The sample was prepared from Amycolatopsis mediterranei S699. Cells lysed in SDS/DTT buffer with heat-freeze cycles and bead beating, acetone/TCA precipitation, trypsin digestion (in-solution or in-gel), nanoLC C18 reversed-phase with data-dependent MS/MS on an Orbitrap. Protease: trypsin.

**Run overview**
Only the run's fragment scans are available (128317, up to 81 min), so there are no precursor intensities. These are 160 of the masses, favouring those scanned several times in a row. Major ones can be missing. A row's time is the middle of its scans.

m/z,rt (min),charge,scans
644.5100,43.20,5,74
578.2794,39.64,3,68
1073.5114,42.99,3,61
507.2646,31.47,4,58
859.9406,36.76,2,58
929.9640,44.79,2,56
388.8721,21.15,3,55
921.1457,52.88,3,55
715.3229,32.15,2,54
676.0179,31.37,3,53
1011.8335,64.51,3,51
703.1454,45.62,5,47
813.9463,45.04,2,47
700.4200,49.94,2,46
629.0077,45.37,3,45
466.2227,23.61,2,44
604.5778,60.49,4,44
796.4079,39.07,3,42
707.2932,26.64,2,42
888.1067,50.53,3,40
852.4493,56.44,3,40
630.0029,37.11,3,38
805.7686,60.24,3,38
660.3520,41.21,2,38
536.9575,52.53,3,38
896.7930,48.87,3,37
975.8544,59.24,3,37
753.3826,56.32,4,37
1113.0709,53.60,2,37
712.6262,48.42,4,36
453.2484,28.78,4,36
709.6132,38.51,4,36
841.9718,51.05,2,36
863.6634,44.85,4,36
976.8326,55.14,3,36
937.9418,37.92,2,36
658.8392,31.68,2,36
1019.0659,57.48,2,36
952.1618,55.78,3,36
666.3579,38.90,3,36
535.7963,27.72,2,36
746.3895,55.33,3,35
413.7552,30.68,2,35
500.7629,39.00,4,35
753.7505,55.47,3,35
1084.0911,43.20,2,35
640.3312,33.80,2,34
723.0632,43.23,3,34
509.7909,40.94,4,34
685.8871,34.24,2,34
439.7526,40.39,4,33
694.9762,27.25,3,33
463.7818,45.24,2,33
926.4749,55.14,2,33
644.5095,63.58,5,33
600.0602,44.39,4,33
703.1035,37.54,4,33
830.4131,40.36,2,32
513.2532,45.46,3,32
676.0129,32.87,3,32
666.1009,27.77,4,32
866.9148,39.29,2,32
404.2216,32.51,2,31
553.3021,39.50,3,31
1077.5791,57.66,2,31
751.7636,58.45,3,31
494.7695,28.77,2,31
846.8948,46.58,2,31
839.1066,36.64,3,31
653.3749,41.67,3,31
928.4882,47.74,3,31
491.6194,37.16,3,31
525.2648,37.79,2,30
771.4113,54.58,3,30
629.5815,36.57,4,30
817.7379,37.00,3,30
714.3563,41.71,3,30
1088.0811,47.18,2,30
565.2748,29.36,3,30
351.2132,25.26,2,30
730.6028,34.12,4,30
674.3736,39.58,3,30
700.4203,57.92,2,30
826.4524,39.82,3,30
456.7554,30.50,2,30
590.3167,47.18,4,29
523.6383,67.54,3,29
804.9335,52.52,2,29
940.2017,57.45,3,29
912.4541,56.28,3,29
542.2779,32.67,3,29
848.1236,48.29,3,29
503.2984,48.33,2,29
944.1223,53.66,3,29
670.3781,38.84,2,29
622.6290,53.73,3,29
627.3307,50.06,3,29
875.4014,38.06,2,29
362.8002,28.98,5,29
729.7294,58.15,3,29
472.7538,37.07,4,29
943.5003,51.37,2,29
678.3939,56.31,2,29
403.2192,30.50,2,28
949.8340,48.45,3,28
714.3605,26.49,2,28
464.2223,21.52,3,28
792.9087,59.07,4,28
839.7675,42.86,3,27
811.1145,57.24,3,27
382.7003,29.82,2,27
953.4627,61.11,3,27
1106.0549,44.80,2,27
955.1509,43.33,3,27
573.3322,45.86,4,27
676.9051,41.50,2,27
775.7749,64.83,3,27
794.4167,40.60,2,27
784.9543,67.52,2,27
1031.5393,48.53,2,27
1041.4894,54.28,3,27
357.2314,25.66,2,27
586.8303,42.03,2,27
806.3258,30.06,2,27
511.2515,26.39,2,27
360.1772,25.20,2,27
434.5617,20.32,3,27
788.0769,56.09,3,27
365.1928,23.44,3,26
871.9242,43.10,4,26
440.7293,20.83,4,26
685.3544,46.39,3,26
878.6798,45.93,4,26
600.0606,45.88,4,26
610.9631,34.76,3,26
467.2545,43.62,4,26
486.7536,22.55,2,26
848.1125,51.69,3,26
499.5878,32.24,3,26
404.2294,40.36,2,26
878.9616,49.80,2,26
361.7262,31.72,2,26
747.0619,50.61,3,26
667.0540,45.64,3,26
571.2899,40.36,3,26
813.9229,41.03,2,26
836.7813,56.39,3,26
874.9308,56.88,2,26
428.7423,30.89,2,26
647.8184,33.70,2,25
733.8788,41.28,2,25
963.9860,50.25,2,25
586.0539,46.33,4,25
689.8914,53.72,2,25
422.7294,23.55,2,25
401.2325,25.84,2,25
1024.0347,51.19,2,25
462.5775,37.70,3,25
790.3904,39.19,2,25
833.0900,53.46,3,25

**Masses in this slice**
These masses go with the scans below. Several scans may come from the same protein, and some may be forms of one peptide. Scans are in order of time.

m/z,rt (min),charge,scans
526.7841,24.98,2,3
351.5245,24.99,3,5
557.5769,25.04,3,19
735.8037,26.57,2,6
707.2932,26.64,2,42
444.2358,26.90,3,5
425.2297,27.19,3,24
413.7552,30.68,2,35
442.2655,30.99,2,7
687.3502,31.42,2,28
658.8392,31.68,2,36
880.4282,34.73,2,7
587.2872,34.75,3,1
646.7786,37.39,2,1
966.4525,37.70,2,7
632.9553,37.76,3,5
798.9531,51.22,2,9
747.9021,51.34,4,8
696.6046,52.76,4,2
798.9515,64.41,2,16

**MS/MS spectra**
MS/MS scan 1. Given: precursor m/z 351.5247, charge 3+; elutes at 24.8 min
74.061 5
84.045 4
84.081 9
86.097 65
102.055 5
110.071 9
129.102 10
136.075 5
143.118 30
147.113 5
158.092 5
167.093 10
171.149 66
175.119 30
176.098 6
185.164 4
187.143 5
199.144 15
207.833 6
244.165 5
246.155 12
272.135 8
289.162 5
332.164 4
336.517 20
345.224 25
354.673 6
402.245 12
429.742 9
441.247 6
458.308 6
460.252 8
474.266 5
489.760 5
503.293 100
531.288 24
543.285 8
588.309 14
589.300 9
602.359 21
Shortlist:
  H(+57.02)RIEDAVR (tentative)
  (+57.02)-HRIEDAVR (tentative)
Positional isomers that this scan does not fully resolve.
Matched peaks, assuming the first:
84.045,Imm-E-H2O
86.097,Imm-L/I
102.055,Imm-E
110.071,Imm-H
158.092,y_1-NH3
167.093,a_1
175.119,y_1
176.098,b_2^2+
345.224,y_3
354.673,b_5^2+
429.742,y_7^2+
460.252,y_4
589.300,y_5

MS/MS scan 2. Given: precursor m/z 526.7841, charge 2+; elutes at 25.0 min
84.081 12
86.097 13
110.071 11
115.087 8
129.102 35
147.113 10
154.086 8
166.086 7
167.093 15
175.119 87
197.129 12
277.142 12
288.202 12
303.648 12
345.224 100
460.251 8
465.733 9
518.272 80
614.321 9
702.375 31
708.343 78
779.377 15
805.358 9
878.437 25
Shortlist:
  (+57.02)-HRIEDAVR (tentative)
  H(+57.02)RIEDAVR (speculative)
Positional isomers that this scan does not fully resolve.
Matched peaks, assuming the first:
86.097,Imm-L/I
110.071,Imm-H
167.093,a_1
175.119,y_1
345.224,y_3
460.251,y_4
518.272,precursor-NH3^2+
702.375,y_6
708.343,b_5
779.377,b_6
878.437,b_7

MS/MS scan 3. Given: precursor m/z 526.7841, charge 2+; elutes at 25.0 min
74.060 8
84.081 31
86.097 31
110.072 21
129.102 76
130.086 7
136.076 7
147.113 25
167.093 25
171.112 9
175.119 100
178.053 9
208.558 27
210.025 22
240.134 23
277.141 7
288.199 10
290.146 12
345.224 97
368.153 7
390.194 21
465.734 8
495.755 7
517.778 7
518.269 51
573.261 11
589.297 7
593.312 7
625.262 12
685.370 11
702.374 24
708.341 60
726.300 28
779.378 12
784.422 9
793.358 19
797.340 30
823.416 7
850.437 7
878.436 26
Shortlist:
  H(+57.02)RIEDAVR (tentative)
  (+57.02)-HRIEDAVR (speculative)
Positional isomers that this scan does not fully resolve.
Matched peaks, assuming the first:
86.097,Imm-L/I
110.072,Imm-H
167.093,a_1
171.112,int. AV
175.119,y_1
345.224,y_3
390.194,b_6^2+
517.778,precursor-H2O^2+
518.269,precursor-NH3^2+
589.297,y_5
593.312,b_4
702.374,y_6
708.341,b_5
779.378,b_6
878.436,b_7

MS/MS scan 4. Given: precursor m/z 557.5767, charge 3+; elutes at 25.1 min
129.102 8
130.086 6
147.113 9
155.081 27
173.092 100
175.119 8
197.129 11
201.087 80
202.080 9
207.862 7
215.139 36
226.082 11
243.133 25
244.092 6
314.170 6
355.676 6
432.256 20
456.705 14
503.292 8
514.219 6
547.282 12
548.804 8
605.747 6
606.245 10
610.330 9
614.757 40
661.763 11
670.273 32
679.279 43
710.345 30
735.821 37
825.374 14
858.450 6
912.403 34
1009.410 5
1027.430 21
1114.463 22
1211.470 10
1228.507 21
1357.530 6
Shortlist:
  AEIENSDSDYDREK (firm)
Matched peaks:
129.102,y_1-H2O
130.086,y_1-NH3
147.113,y_1
173.092,a_2
201.087,b_2
202.080,int. NS
215.139,int. EI-CO
226.082,int. EN-H2O
243.133,int. EI
244.092,int. EN
314.170,b_3
355.676,y_5^2+
432.256,y_3
456.705,y_7^2+
514.219,y_8^2+
547.282,y_4
605.747,y_10-H2O^2+
606.245,y_10-NH3^2+
614.757,y_10^2+
670.273,y_11-H2O^2+
679.279,y_11^2+
710.345,y_5
735.821,y_12^2+
825.374,y_6
912.403,y_7
1027.430,y_8
1114.463,y_9
1211.470,y_10-NH3
1228.507,y_10

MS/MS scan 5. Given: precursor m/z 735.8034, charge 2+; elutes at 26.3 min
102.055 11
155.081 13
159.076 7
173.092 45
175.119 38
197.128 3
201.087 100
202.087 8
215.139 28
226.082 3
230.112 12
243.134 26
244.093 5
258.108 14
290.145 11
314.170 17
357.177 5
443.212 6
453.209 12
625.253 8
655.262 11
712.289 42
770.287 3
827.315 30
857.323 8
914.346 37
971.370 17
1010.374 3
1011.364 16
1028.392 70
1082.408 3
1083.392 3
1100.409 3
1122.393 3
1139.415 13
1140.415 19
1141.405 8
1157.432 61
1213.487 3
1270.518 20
Relative to scan 4, the neutral mass is about 200.12 Da lighter. The peaks in common include scan 4's b_2 and b_3. Shifted by that mass: scan 4's y_6 to 625.253 (y_4 here), y_7 to 712.289 (y_5 here), y_8 to 827.315 (y_6 here), y_9 to 914.346 (y_7 here), y_10 to 1028.392 (y_8 here).
Shortlist:
  AEIENSDSD(+57.02)YDR (fair)
Matched peaks:
102.055,Imm-E
173.092,a_2
175.119,y_1
201.087,b_2
202.087,b_2 iso1
215.139,int. EI-CO
226.082,int. EN-H2O
243.134,int. EI
244.093,int. EN
290.145,y_2
314.170,b_3
357.177,int. IEN
443.212,b_4
453.209,y_3
625.253,y_4
712.289,y_5
827.315,y_6
914.346,y_7
1010.374,y_8-H2O
1011.364,y_8-NH3
1028.392,y_8
1139.415,y_9-H2O
1140.415,y_9-NH3
1157.432,y_9
1270.518,y_10

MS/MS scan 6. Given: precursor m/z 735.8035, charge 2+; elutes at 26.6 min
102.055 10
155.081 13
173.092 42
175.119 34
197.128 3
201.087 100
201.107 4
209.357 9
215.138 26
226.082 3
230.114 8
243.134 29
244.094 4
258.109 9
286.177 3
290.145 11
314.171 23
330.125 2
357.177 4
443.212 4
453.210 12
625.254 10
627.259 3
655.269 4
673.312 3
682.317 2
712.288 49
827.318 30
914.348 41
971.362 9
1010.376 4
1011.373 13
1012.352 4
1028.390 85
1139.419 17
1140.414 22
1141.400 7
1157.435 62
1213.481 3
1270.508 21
Against scan 4, this peptide measures about 200.12 Da lighter. The peaks in common include that scan's b_2 and b_3. Moved by the same mass: that scan's y_6 to 625.254 (y_4 here), y_7 to 712.288 (y_5 here), y_8 to 827.318 (y_6 here), y_9 to 914.348 (y_7 here), y_10 to 1028.390 (y_8 here).
Shortlist:
  AEIENSDSD(+57.02)YDR (fair)
Matched peaks:
102.055,Imm-E
173.092,a_2
175.119,y_1
201.087,b_2
215.138,int. EI-CO
226.082,int. EN-H2O
243.134,int. EI
244.094,int. EN
286.177,a_3
290.145,y_2
314.171,b_3
357.177,int. IEN
443.212,b_4
453.210,y_3
625.254,y_4
627.259,b_6-NH3
712.288,y_5
827.318,y_6
914.348,y_7
1010.376,y_8-H2O
1011.373,y_8-NH3
1028.390,y_8
1139.419,y_9-H2O
1140.414,y_9-NH3
1157.435,y_9
1270.508,y_10

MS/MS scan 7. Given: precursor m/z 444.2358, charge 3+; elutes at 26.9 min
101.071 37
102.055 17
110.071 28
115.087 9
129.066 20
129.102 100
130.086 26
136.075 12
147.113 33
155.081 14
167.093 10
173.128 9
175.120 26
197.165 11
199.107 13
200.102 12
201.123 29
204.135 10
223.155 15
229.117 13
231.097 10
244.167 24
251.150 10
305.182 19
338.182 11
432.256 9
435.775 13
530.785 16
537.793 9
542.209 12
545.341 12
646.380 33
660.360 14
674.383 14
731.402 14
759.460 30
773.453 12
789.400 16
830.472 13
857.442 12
Shortlist:
  AGAATE(+57.02)VELKER (tentative)
  AGAATEVE(+57.02)LKER (speculative)
Positional isomers that this scan does not fully resolve.
Matched peaks, assuming the first:
101.071,a_2
102.055,Imm-E
129.066,b_2
175.120,y_1
200.102,b_3
432.256,y_3
530.785,y_8^2+
545.341,y_4
674.383,y_5
773.453,y_6

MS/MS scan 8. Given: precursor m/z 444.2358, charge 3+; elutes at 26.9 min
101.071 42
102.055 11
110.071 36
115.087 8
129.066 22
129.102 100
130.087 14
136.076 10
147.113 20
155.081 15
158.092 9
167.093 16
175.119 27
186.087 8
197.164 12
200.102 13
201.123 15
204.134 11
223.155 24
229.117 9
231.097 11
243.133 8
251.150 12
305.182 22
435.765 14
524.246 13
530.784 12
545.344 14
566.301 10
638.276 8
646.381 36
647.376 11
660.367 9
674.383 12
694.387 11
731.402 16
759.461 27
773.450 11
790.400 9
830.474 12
Shortlist:
  AGAATEVE(+57.02)LKER (tentative)
  AGAATE(+57.02)VELKER (speculative)
Positional isomers that this scan does not fully resolve.
Matched peaks, assuming the first:
101.071,a_2
102.055,Imm-E
129.066,b_2
158.092,y_1-NH3
175.119,y_1
200.102,b_3
530.784,y_8^2+
545.344,y_4
566.301,y_9^2+
731.402,y_5
830.474,y_6

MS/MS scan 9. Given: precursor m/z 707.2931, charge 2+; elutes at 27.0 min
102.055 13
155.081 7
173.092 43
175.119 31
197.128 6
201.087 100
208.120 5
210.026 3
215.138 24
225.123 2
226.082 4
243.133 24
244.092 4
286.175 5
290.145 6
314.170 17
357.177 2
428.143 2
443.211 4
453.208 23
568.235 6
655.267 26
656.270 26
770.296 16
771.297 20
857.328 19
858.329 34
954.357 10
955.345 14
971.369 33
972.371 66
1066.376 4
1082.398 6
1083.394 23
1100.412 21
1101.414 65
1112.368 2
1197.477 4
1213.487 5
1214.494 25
Compared with scan 4, the neutral mass is about 257.14 Da lighter. The peaks in common include scan 4's b_2 and b_3. Shifted by that mass: scan 4's y_3 to 175.119 (y_1 here), y_4 to 290.145 (y_2 here), y_5 to 453.208 (y_3 here), y_6 to 568.235 (y_4 here), y_7 to 655.267 (y_5 here).
Shortlist:
  AEIENSDSDYDR (firm)
Matched peaks:
102.055,Imm-E
173.092,a_2
175.119,y_1
201.087,b_2
215.138,int. EI-CO
225.123,int. EI-H2O
226.082,int. EN-H2O
243.133,int. EI
244.092,int. EN
286.175,a_3
290.145,y_2
314.170,b_3
357.177,int. IEN
443.211,b_4
453.208,y_3
568.235,y_4
655.267,y_5
770.296,y_6
857.328,y_7
971.369,y_8
1082.398,y_9-H2O
1083.394,y_9-NH3
1100.412,y_9
1213.487,y_10

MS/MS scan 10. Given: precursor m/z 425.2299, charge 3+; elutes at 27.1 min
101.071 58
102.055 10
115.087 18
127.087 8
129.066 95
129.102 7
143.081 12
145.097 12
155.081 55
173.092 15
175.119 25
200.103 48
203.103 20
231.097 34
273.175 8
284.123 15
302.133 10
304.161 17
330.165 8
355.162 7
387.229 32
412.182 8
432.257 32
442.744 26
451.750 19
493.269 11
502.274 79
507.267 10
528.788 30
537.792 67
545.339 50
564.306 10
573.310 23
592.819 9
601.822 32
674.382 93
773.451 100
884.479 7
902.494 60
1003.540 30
Shortlist:
  AGAATEVELKER (firm)
Matched peaks:
101.071,a_2
102.055,Imm-E
115.087,int. AA-CO
129.066,b_2
143.081,int. AA
145.097,int. AT-CO
155.081,int. AT-H2O
173.092,int. AT
175.119,y_1
200.103,b_3
203.103,int. TE-CO
231.097,int. TE
273.175,y_4^2+
284.123,int. ATE-H2O
302.133,int. ATE
304.161,y_2
330.165,int. TEV
387.229,y_6^2+
432.257,y_3
442.744,y_7-H2O^2+
451.750,y_7^2+
493.269,y_8-H2O^2+
502.274,y_8^2+
528.788,y_9-H2O^2+
537.792,y_9^2+
545.339,y_4
564.306,y_10-H2O^2+
573.310,y_10^2+
592.819,y_11-H2O^2+
601.822,y_11^2+
674.382,y_5
773.451,y_6
884.479,y_7-H2O
902.494,y_7
1003.540,y_8

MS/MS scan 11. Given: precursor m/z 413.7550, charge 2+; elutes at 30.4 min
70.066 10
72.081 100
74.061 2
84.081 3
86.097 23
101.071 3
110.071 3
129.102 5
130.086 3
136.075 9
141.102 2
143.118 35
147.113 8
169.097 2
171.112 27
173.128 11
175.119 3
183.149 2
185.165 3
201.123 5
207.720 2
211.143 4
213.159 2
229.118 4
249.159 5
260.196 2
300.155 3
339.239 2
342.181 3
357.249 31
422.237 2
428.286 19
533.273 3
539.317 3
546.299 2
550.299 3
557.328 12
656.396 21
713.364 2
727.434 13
Shortlist:
  VAVEAPLK (firm)
Matched peaks:
70.066,Imm-P
72.081,Imm-V
84.081,Imm-K-NH3
86.097,Imm-L/I
129.102,y_1-H2O
130.086,y_1-NH3
141.102,int. AP-CO
143.118,a_2
147.113,y_1
169.097,int. AP
171.112,b_2
183.149,int. PL-CO
201.123,int. VE-CO
211.143,int. PL
229.118,int. VE
260.196,y_2
300.155,int. AVE
339.239,y_3-H2O
357.249,y_3
428.286,y_4
539.317,y_5-H2O
557.328,y_5
656.396,y_6
727.434,y_7

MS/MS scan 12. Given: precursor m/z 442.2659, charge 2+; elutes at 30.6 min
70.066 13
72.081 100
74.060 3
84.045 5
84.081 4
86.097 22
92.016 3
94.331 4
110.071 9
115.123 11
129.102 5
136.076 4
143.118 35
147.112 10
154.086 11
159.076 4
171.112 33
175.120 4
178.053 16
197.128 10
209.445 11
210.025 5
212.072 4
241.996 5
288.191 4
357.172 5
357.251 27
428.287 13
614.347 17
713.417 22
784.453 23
Relative to scan 11, the neutral mass is about 57.02 Da heavier. Shared peaks include scan 11's b_2, y_1, y_3 and y_4. Moved by the same mass: scan 11's y_5 to 614.347, y_6 to 713.417, y_7 to 784.453.
Shortlist:
  VAVE(+57.02)APLK (good)
Matched peaks:
70.066,Imm-P
72.081,Imm-V
84.081,Imm-K-NH3
86.097,Imm-L/I
129.102,y_1-H2O
143.118,a_2
147.112,y_1
171.112,b_2
357.251,y_3
428.287,y_4
614.347,y_5
713.417,y_6
784.453,y_7

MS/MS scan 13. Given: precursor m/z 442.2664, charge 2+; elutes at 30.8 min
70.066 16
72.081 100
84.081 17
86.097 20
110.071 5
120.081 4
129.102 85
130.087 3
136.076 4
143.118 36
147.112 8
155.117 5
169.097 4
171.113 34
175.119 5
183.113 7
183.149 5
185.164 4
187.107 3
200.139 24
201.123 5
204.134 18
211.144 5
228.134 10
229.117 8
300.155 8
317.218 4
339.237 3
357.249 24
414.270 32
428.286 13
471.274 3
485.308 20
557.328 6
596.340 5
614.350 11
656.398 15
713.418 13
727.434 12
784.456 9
The same precursor as scan 12 and at about the same time. Recurring here: that scan's b_2, y_1, y_3, y_4, y_5, y_6 and y_7.
Shortlist:
  VAVE(+57.02)APLK (tentative)
Matched peaks:
70.066,Imm-P
72.081,Imm-V
84.081,Imm-K-NH3
86.097,Imm-L/I
129.102,y_1-H2O
130.087,y_1-NH3
143.118,a_2
147.112,y_1
169.097,int. AP
171.113,b_2
183.149,int. PL-CO
211.144,int. PL
339.237,y_3-H2O
357.249,y_3
428.286,y_4
596.340,y_5-H2O
614.350,y_5
713.418,y_6
784.456,y_7

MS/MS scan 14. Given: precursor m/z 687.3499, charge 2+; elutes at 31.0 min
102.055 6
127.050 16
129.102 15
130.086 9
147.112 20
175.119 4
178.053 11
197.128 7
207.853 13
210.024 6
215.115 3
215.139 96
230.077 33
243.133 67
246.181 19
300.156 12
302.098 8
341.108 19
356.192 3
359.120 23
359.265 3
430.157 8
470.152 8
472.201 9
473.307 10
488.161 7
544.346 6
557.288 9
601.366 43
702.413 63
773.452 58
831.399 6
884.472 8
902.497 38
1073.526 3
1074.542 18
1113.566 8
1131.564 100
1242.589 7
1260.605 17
Shortlist:
  LEGD(+57.02)EATGANIVK (good)
Matched peaks:
102.055,Imm-E
129.102,y_1-H2O
130.086,y_1-NH3
147.112,y_1
215.139,a_2
230.077,int. GD(+57.02)
243.133,b_2
246.181,y_2
300.156,b_3
302.098,int. D(+57.02)E
341.108,int. EGD(+57.02)-H2O
356.192,int. GANI
359.120,int. EGD(+57.02)
359.265,y_3
430.157,int. GD(+57.02)EA
472.201,b_4
473.307,y_4
488.161,int. EGD(+57.02)E
544.346,y_5
601.366,y_6
702.413,y_7
773.452,y_8
902.497,y_9
1074.542,y_10
1131.564,y_11
1242.589,y_12-H2O
1260.605,y_12

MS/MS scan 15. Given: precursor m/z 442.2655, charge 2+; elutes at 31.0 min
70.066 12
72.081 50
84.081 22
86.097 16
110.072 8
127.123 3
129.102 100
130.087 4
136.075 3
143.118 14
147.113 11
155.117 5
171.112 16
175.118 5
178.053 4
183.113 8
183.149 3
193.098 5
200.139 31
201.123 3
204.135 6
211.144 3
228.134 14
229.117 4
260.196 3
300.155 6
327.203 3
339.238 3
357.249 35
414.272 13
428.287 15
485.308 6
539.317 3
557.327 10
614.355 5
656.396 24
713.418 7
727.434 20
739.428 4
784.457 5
Same precursor as scan 12 and at about the same time. A modification may sit on another residue here, which would move the fragments between the two sites. The peaks in common include that scan's y_1, y_3 and y_4.
Shortlist:
  (+57.02)-VAVEAPLK (fair)
Matched peaks:
70.066,Imm-P
72.081,Imm-V
84.081,Imm-K-NH3
86.097,Imm-L/I
129.102,a_1
130.087,y_1-NH3
143.118,int. AV-CO
147.113,y_1
171.112,int. AV
183.149,int. PL-CO
200.139,a_2
201.123,int. VE-CO
211.144,int. PL
228.134,b_2
229.117,int. VE
260.196,y_2
300.155,int. AVE
327.203,b_3
339.238,y_3-H2O
357.249,y_3
428.287,y_4
539.317,y_5-H2O
557.327,y_5
656.396,y_6
727.434,y_7

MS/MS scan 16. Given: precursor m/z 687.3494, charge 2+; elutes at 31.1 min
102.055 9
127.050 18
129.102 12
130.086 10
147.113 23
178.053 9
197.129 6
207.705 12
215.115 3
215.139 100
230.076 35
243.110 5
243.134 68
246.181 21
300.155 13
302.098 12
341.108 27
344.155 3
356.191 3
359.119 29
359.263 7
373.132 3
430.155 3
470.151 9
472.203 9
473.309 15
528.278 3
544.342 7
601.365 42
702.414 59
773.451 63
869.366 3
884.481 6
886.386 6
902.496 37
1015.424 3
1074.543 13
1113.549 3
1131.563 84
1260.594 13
The same precursor as scan 14 and at about the same time. The peaks in common include that scan's y_5, y_6, y_7, y_8, y_9, y_10, y_11 and y_12.
Shortlist:
  LEGD(+57.02)EATGANIVK (good)
Matched peaks:
102.055,Imm-E
129.102,y_1-H2O
130.086,y_1-NH3
147.113,y_1
215.139,a_2
230.076,int. GD(+57.02)
243.110,int. GAN
243.134,b_2
246.181,y_2
300.155,b_3
302.098,int. D(+57.02)E
341.108,int. EGD(+57.02)-H2O
344.155,int. TGAN
356.191,int. GANI
359.119,int. EGD(+57.02)
359.263,y_3
373.132,int. D(+57.02)EA
430.155,int. GD(+57.02)EA
472.203,b_4
473.309,y_4
544.342,y_5
601.365,y_6
702.414,y_7
773.451,y_8
884.481,y_9-H2O
902.496,y_9
1015.424,b_10
1074.543,y_10
1113.549,y_11-H2O
1131.563,y_11
1260.594,y_12

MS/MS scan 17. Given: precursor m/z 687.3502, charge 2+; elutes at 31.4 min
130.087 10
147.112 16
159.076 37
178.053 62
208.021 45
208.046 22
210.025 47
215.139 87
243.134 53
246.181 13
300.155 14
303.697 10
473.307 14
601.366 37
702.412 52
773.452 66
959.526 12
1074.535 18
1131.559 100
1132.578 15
Same precursor as scan 14 and at about the same time. A modification may sit on another residue here, which would move the fragments between the two sites. The peaks in common include scan 14's y_1, y_2, y_4, y_6, y_7, y_8, y_10 and y_11.
Shortlist:
  LEGDE(+57.02)ATGANIVK (fair)
  LEGD(+57.02)EATGANIVK (speculative)
Positional isomers that this scan does not fully resolve.
Matched peaks, assuming the first:
130.087,y_1-NH3
147.112,y_1
159.076,int. TG
215.139,a_2
243.134,b_2
246.181,y_2
300.155,b_3
473.307,y_4
601.366,y_6
702.412,y_7
773.452,y_8
959.526,y_9
1074.535,y_10
1131.559,y_11

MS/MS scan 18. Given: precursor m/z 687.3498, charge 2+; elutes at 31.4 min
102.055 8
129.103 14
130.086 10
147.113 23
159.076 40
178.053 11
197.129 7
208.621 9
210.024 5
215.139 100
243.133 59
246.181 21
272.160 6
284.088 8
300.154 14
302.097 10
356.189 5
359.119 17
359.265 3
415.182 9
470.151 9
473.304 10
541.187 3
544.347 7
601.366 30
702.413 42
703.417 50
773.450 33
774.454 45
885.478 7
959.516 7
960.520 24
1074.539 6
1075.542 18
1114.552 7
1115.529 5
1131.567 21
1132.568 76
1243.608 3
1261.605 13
The same precursor as scan 14 and at about the same time. A modification may sit on another residue here, which would move the fragments between the two sites. Recurring here: that scan's y_3, y_4, y_5, y_6, y_7, y_8, y_10 and y_11.
Shortlist:
  LEGDE(+57.02)ATGANIVK (good)
Matched peaks:
102.055,Imm-E
129.103,y_1-H2O
130.086,y_1-NH3
147.113,y_1
159.076,int. TG
215.139,a_2
243.133,b_2
246.181,y_2
272.160,a_3
284.088,int. DE(+57.02)-H2O
300.154,b_3
302.097,int. DE(+57.02)
356.189,int. GANI
359.119,int. GDE(+57.02)
359.265,y_3
415.182,b_4
473.304,y_4
544.347,y_5
601.366,y_6
702.413,y_7
773.450,y_8
959.516,y_9
1074.539,y_10
1131.567,y_11

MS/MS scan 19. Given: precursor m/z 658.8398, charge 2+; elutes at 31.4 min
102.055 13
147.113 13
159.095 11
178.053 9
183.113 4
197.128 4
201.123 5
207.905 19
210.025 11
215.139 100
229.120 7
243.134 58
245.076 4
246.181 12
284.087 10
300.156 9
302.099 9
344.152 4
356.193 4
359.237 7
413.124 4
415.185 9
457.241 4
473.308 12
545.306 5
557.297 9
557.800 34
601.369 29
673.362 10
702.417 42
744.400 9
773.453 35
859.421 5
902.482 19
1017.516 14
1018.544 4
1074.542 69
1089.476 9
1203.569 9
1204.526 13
Against scan 16, this peptide measures about 57.02 Da lighter. Recurring here: scan 16's b_3, y_1, y_2, y_4, y_6, y_7, y_8 and y_9. Moved by the same mass: scan 16's b_4 to 415.185, y_10 to 1017.516, y_11 to 1074.542, y_12 to 1203.569.
Shortlist:
  LEGDEATGANIVK (firm)
Matched peaks:
102.055,Imm-E
147.113,y_1
215.139,a_2
243.134,b_2
245.076,int. DE
246.181,y_2
284.087,int. EGD-H2O
300.156,b_3
302.099,int. EGD
356.193,int. GANI
415.185,b_4
473.308,y_4
601.369,y_6
702.417,y_7
773.453,y_8
902.482,y_9
1017.516,y_10
1074.542,y_11
1203.569,y_12
Likely also present: LDDDDAQADALR, charge 2, m/z 659.30; its peaks: b_2 229.120, y_3 359.237, y_5 545.306, y_6 673.362, y_7 744.400, y_8 859.421, y_10 1089.476

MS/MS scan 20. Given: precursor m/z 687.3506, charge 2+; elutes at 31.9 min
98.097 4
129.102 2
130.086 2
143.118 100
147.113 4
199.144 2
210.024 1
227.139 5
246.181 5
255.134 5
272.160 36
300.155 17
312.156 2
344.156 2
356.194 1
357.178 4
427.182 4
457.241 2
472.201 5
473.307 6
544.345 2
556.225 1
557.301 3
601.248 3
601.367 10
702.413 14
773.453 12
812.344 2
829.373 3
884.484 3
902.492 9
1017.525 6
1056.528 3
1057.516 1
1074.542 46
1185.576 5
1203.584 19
The same precursor as scan 14. A modification may sit on another residue here, which would move the fragments between the two sites. Shared peaks include scan 14's y_1, y_2, y_4, y_5, y_6, y_7, y_8 and y_9.
Shortlist:
  (+57.02)-LEGDEATGANIVK (tentative)
Matched peaks:
129.102,y_1-H2O
130.086,y_1-NH3
143.118,a_1
147.113,y_1
246.181,y_2
272.160,a_2
300.155,b_2
344.156,int. TGAN
356.194,int. GANI
357.178,b_3
472.201,b_4
473.307,y_4
544.345,y_5
601.248,b_5
601.367,y_6
702.413,y_7
773.453,y_8
812.344,b_8-H2O
884.484,y_9-H2O
902.492,y_9
1017.525,y_10
1056.528,y_11-H2O
1057.516,y_11-NH3
1074.542,y_11
1185.576,y_12-H2O
1203.584,y_12

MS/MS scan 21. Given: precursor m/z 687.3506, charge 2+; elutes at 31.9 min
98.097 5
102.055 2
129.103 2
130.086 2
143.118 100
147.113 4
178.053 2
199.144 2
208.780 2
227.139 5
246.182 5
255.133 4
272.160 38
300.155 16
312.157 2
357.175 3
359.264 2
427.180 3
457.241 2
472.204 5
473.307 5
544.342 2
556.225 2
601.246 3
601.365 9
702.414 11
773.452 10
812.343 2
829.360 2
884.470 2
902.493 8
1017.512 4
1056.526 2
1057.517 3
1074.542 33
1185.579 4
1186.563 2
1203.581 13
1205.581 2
Same precursor as scan 14. A modification may sit on another residue here, which would move the fragments between the two sites. Recurring here: that scan's y_2, y_3, y_4, y_5, y_6, y_7, y_8 and y_9.
Shortlist:
  (+57.02)-LEGDEATGANIVK (fair)
Matched peaks:
102.055,Imm-E
129.103,y_1-H2O
130.086,y_1-NH3
143.118,a_1
147.113,y_1
246.182,y_2
272.160,a_2
300.155,b_2
357.175,b_3
359.264,y_3
472.204,b_4
473.307,y_4
544.342,y_5
601.246,b_5
601.365,y_6
702.414,y_7
773.452,y_8
812.343,b_8-H2O
902.493,y_9
1017.512,y_10
1056.526,y_11-H2O
1057.517,y_11-NH3
1074.542,y_11
1185.579,y_12-H2O
1186.563,y_12-NH3
1203.581,y_12

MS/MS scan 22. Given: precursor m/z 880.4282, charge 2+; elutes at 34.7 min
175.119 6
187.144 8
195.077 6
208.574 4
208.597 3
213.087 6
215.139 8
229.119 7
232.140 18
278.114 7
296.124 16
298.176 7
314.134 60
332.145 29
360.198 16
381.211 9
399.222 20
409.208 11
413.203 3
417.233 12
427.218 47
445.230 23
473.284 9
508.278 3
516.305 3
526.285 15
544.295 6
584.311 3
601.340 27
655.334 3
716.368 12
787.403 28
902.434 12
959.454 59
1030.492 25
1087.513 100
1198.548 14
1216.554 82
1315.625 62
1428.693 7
Shortlist:
  ETTIVEGAGDADQIQGR (firm)
Matched peaks:
175.119,y_1
187.144,int. TI-CO
213.087,b_2-H2O
215.139,int. TI
229.119,int. VE
232.140,y_2
314.134,b_3-H2O
332.145,b_3
360.198,y_3
399.222,int. IVEG
417.233,a_4
427.218,b_4-H2O
445.230,b_4
473.284,y_4
516.305,a_5
526.285,b_5-H2O
544.295,b_5
584.311,y_5-NH3
601.340,y_5
655.334,b_6-H2O
716.368,y_6
787.403,y_7
902.434,y_8
959.454,y_9
1030.492,y_10
1087.513,y_11
1198.548,y_12-H2O
1216.554,y_12
1315.625,y_13

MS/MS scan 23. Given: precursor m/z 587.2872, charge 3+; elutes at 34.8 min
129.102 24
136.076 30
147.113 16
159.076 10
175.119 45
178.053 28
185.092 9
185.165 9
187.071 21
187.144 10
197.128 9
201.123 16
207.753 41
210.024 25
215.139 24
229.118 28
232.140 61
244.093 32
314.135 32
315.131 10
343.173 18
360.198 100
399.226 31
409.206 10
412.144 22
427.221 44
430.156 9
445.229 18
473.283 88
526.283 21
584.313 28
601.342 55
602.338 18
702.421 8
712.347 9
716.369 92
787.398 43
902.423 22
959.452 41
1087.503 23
The same neutral mass as scan 22, at another charge and at about the same time. Recurring here: scan 22's y_3, y_4, y_5, y_6, y_7, y_8, y_9 and y_11.
Shortlist:
  ETTIVEGAGDADQIQGR (firm)
Matched peaks:
159.076,int. EG-CO
175.119,y_1
187.071,int. EG
187.144,int. TI-CO
197.128,int. TI-H2O
201.123,int. VE-CO
215.139,int. TI
229.118,int. VE
232.140,y_2
244.093,int. DQ
314.135,b_3-H2O
315.131,int. ADQ
343.173,y_3-NH3
360.198,y_3
399.226,int. IVEG
427.221,b_4-H2O
430.156,int. DADQ
445.229,b_4
473.283,y_4
526.283,b_5-H2O
584.313,y_5-NH3
601.342,y_5
712.347,b_7-H2O
716.369,y_6
787.398,y_7
902.423,y_8
959.452,y_9
1087.503,y_11

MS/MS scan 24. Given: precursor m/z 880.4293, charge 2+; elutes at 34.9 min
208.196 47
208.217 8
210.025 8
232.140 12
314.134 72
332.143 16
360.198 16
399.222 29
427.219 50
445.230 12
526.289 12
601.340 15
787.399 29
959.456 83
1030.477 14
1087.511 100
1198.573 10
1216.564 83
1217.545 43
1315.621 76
The same precursor as scan 22 and at about the same time. The peaks in common include scan 22's y_3, y_5, y_7, y_9, y_10, y_11, y_12 and y_13.
Shortlist:
  ETTIVEGAGDADQIQGR (firm)
Matched peaks:
232.140,y_2
314.134,b_3-H2O
332.143,b_3
360.198,y_3
399.222,int. IVEG
427.219,b_4-H2O
445.230,b_4
526.289,b_5-H2O
601.340,y_5
787.399,y_7
959.456,y_9
1030.477,y_10
1087.511,y_11
1216.564,y_12
1315.621,y_13

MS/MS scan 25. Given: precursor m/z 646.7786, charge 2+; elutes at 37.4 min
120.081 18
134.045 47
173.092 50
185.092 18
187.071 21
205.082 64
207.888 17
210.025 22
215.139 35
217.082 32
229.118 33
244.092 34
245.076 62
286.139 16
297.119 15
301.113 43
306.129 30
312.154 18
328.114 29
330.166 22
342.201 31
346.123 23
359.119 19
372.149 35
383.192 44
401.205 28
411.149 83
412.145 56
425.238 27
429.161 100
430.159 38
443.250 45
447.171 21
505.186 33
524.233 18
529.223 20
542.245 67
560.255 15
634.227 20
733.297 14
Shortlist:
  DETTIVEGAGDAD (firm)
Matched peaks:
134.045,y_1
187.071,y_2-H2O
205.082,y_2
215.139,int. TI
217.082,a_2
229.118,int. VE
244.092,int. AGD
245.076,b_2
286.139,int. VEG
301.113,int. GAGD
328.114,b_3-H2O
342.201,int. IVE
346.123,b_3
359.119,y_4-H2O
429.161,b_4-H2O
430.159,y_5-H2O
443.250,int. TIVE
447.171,b_4
505.186,y_6
542.245,b_5-H2O
560.255,b_5
634.227,y_7
733.297,y_8

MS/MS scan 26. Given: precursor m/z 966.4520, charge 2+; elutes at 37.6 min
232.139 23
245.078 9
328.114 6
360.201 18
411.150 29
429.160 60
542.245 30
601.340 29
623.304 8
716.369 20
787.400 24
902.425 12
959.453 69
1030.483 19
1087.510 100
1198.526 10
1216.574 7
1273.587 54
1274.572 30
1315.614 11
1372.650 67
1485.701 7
Relative to scan 24, the neutral mass is about 172.05 Da heavier. Recurring here: scan 24's y_2, y_3, y_5, y_7, y_9 and y_11.
Shortlist:
  DETTIVE(+57.02)GAGDADQIQGR (fair)
Matched peaks:
232.139,y_2
245.078,b_2
328.114,b_3-H2O
360.201,y_3
429.160,b_4-H2O
542.245,b_5-H2O
601.340,y_5
716.369,y_6
787.400,y_7
902.425,b_8
959.453,y_9
1030.483,b_10
1087.510,y_11
1198.526,b_12-H2O
1273.587,y_12
1372.650,y_13
1485.701,y_14

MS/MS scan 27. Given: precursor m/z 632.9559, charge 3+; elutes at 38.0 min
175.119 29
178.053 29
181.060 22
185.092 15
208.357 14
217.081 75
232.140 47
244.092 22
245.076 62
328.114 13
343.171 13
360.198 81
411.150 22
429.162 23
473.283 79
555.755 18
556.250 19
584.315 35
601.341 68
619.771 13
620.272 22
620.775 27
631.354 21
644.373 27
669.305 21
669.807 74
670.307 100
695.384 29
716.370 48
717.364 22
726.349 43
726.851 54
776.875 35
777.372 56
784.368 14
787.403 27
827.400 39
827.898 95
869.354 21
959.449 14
Compared with scan 24, this peptide measures about 137.00 Da heavier. Shared peaks include scan 24's y_2, y_3, y_5, y_7 and y_9.
Shortlist:
  DETTIVEGAGDADQIQGR plus a sodium ion in place of a proton (+21.982 Da), site not determined (good)
Matched peaks:
175.119,y_1
217.081,a_2
232.140,y_2
244.092,int. DQ
245.076,b_2
328.114,b_3-H2O
343.171,y_3-NH3
360.198,y_3
429.162,b_4-H2O
473.283,y_4
584.315,y_5-NH3
601.341,y_5
619.771,y_12^2+
669.305,y_13^2+
716.370,y_6
787.403,y_7
959.449,y_9

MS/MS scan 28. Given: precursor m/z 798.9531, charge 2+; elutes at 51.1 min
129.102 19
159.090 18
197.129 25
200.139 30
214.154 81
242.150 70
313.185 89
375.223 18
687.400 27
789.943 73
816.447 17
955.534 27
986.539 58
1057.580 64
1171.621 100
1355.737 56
Shortlist:
  QIAINAGLEGGVVVEK (firm)
Matched peaks:
129.102,y_1-H2O
214.154,a_2
242.150,b_2
313.185,b_3
375.223,y_3
687.400,y_7
789.943,precursor-H2O^2+
816.447,y_8
986.539,y_10
1057.580,y_11
1171.621,y_12
1355.737,y_14

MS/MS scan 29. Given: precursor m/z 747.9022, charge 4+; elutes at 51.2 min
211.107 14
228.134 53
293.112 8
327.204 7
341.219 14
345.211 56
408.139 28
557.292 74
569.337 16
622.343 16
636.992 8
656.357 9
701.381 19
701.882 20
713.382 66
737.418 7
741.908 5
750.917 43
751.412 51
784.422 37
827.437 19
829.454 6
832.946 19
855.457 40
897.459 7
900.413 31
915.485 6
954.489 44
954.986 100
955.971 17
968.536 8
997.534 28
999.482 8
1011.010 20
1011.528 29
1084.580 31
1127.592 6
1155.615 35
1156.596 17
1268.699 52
Shortlist:
  VKGLPQGHGLNAATGVYEDLLAAGVPDPTK (good)
Matched peaks:
228.134,int. LN
293.112,int. YE
327.204,y_3-H2O
345.211,y_3
408.139,int. YED
557.292,y_5
622.343,b_13^2+
656.357,y_6
701.381,b_15^2+
701.882,b_15^2+ iso1
713.382,y_7
741.908,b_16-H2O^2+
750.917,b_16^2+
751.412,b_16^2+ iso1
784.422,y_8
855.457,y_9
954.489,b_19^2+
968.536,y_10
1011.010,b_20^2+
1084.580,b_11-NH3
1155.615,b_12-NH3

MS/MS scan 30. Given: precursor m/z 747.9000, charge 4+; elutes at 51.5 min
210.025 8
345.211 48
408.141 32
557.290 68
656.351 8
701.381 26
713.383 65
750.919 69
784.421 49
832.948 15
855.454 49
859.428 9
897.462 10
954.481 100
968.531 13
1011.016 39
Same precursor as scan 29 and at about the same time. Shared peaks include that scan's b_20^2+, y_3, y_5, y_6, y_7, y_8, y_9 and y_10.
Shortlist:
  VKGLPQGHGLNAATGVYEDLLAAGVPDPTK (good)
Matched peaks:
345.211,y_3
408.141,int. YED
557.290,y_5
656.351,y_6
701.381,b_15^2+
713.383,y_7
750.919,b_16^2+
784.421,y_8
855.454,y_9
954.481,b_19^2+
968.531,y_10
1011.016,b_20^2+

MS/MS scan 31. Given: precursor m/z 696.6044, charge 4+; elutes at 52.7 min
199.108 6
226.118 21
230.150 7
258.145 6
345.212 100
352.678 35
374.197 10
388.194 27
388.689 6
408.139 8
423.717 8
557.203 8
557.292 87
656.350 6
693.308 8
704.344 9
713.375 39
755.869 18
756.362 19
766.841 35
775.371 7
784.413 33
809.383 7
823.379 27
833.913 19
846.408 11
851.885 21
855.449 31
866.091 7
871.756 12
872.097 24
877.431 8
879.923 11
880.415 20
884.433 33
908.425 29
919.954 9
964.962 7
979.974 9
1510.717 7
Shortlist:
  GLPQGHGLNAATGVYEDLLAAGVPDPTK plus a sodium ion in place of a proton (+21.982 Da), site not determined (tentative)
Matched peaks:
199.108,int. PT
226.118,int. PQ
230.150,y_2-H2O
258.145,int. TGV
345.212,y_3
557.292,y_5
656.350,y_6
713.375,y_7
755.869,y_14^2+
784.413,y_8
833.913,y_16^2+
851.885,b_17^2+
855.449,y_9
871.756,y_26^3+
872.097,y_26^3+ iso1
884.433,y_17^2+
908.425,b_18^2+
919.954,y_18^2+
964.962,b_19^2+
1510.717,y_14

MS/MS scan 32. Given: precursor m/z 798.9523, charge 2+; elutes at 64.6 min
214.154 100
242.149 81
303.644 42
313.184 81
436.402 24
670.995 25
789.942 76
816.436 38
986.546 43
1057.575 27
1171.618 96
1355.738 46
The same precursor as scan 28, but 14 min later. Shared peaks include scan 28's b_2, b_3, y_8, y_10, y_11, y_12 and y_14.
Shortlist:
  QIAINAGLEGGVVVEK (good)
Matched peaks:
214.154,a_2
242.149,b_2
313.184,b_3
789.942,precursor-H2O^2+
816.436,y_8
986.546,y_10
1057.575,y_11
1171.618,y_12
1355.738,y_14

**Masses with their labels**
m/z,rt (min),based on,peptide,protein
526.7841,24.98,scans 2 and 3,H(+57.02)RIEDAVR (only a guess),"groEL, if the peptide is right"
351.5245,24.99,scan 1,H(+57.02)RIEDAVR (site uncertain),groEL
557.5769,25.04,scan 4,AEIENSDSDYDREK,groEL
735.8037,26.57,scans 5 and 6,AEIENSDSD(+57.02)YDR (uncertain),"groEL, if the peptide is right"
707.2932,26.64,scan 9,AEIENSDSDYDR,groEL
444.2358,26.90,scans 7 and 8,AGAATEVE(+57.02)LKER (only a guess),"groEL, if the peptide is right"
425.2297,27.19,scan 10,AGAATEVELKER,groEL
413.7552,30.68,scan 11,VAVEAPLK,groEL
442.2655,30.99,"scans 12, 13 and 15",VAVE(+57.02)APLK,groEL
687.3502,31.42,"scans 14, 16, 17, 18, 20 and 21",LEGD(+57.02)EATGANIVK,groEL
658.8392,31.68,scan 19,LEGDEATGANIVK,groEL
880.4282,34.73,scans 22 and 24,ETTIVEGAGDADQIQGR,groEL
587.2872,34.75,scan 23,ETTIVEGAGDADQIQGR,groEL
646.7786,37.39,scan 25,DETTIVEGAGDAD,groEL
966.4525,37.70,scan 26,DETTIVE(+57.02)GAGDADQIQGR (uncertain),"groEL, if the peptide is right"
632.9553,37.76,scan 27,"DETTIVEGAGDADQIQGR, carrying a sodium ion in place of a proton (+21.982 Da) at an undetermined site",groEL
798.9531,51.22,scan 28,QIAINAGLEGGVVVEK,groEL
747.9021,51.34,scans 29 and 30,VKGLPQGHGLNAATGVYEDLLAAGVPDPTK,groEL
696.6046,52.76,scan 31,GLPQGHGLNAATGVYEDLLAAGVPDPTK with a sodium ion in place of a proton (+21.982 Da) (unlocalised) (only a guess),"groEL, if the peptide is right"
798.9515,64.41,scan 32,QIAINAGLEGGVVVEK,groEL

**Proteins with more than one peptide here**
- Scans 1, 4, 9, 10, 11, 12, 14, 16, 18, 19, 22, 23, 24, 25, 27, 28, 29, 30 and 32: 11 peptides of Chaperonin GroEL (groEL, A0A9R0UDX7). These scans cover residues 326-343, 349-362, 379-390, 392-399 and 430-496 of its 542 residues. Scans 2, 3, 5, 6, 7, 8, 13, 15, 17, 20, 21, 26 and 31 may belong here too.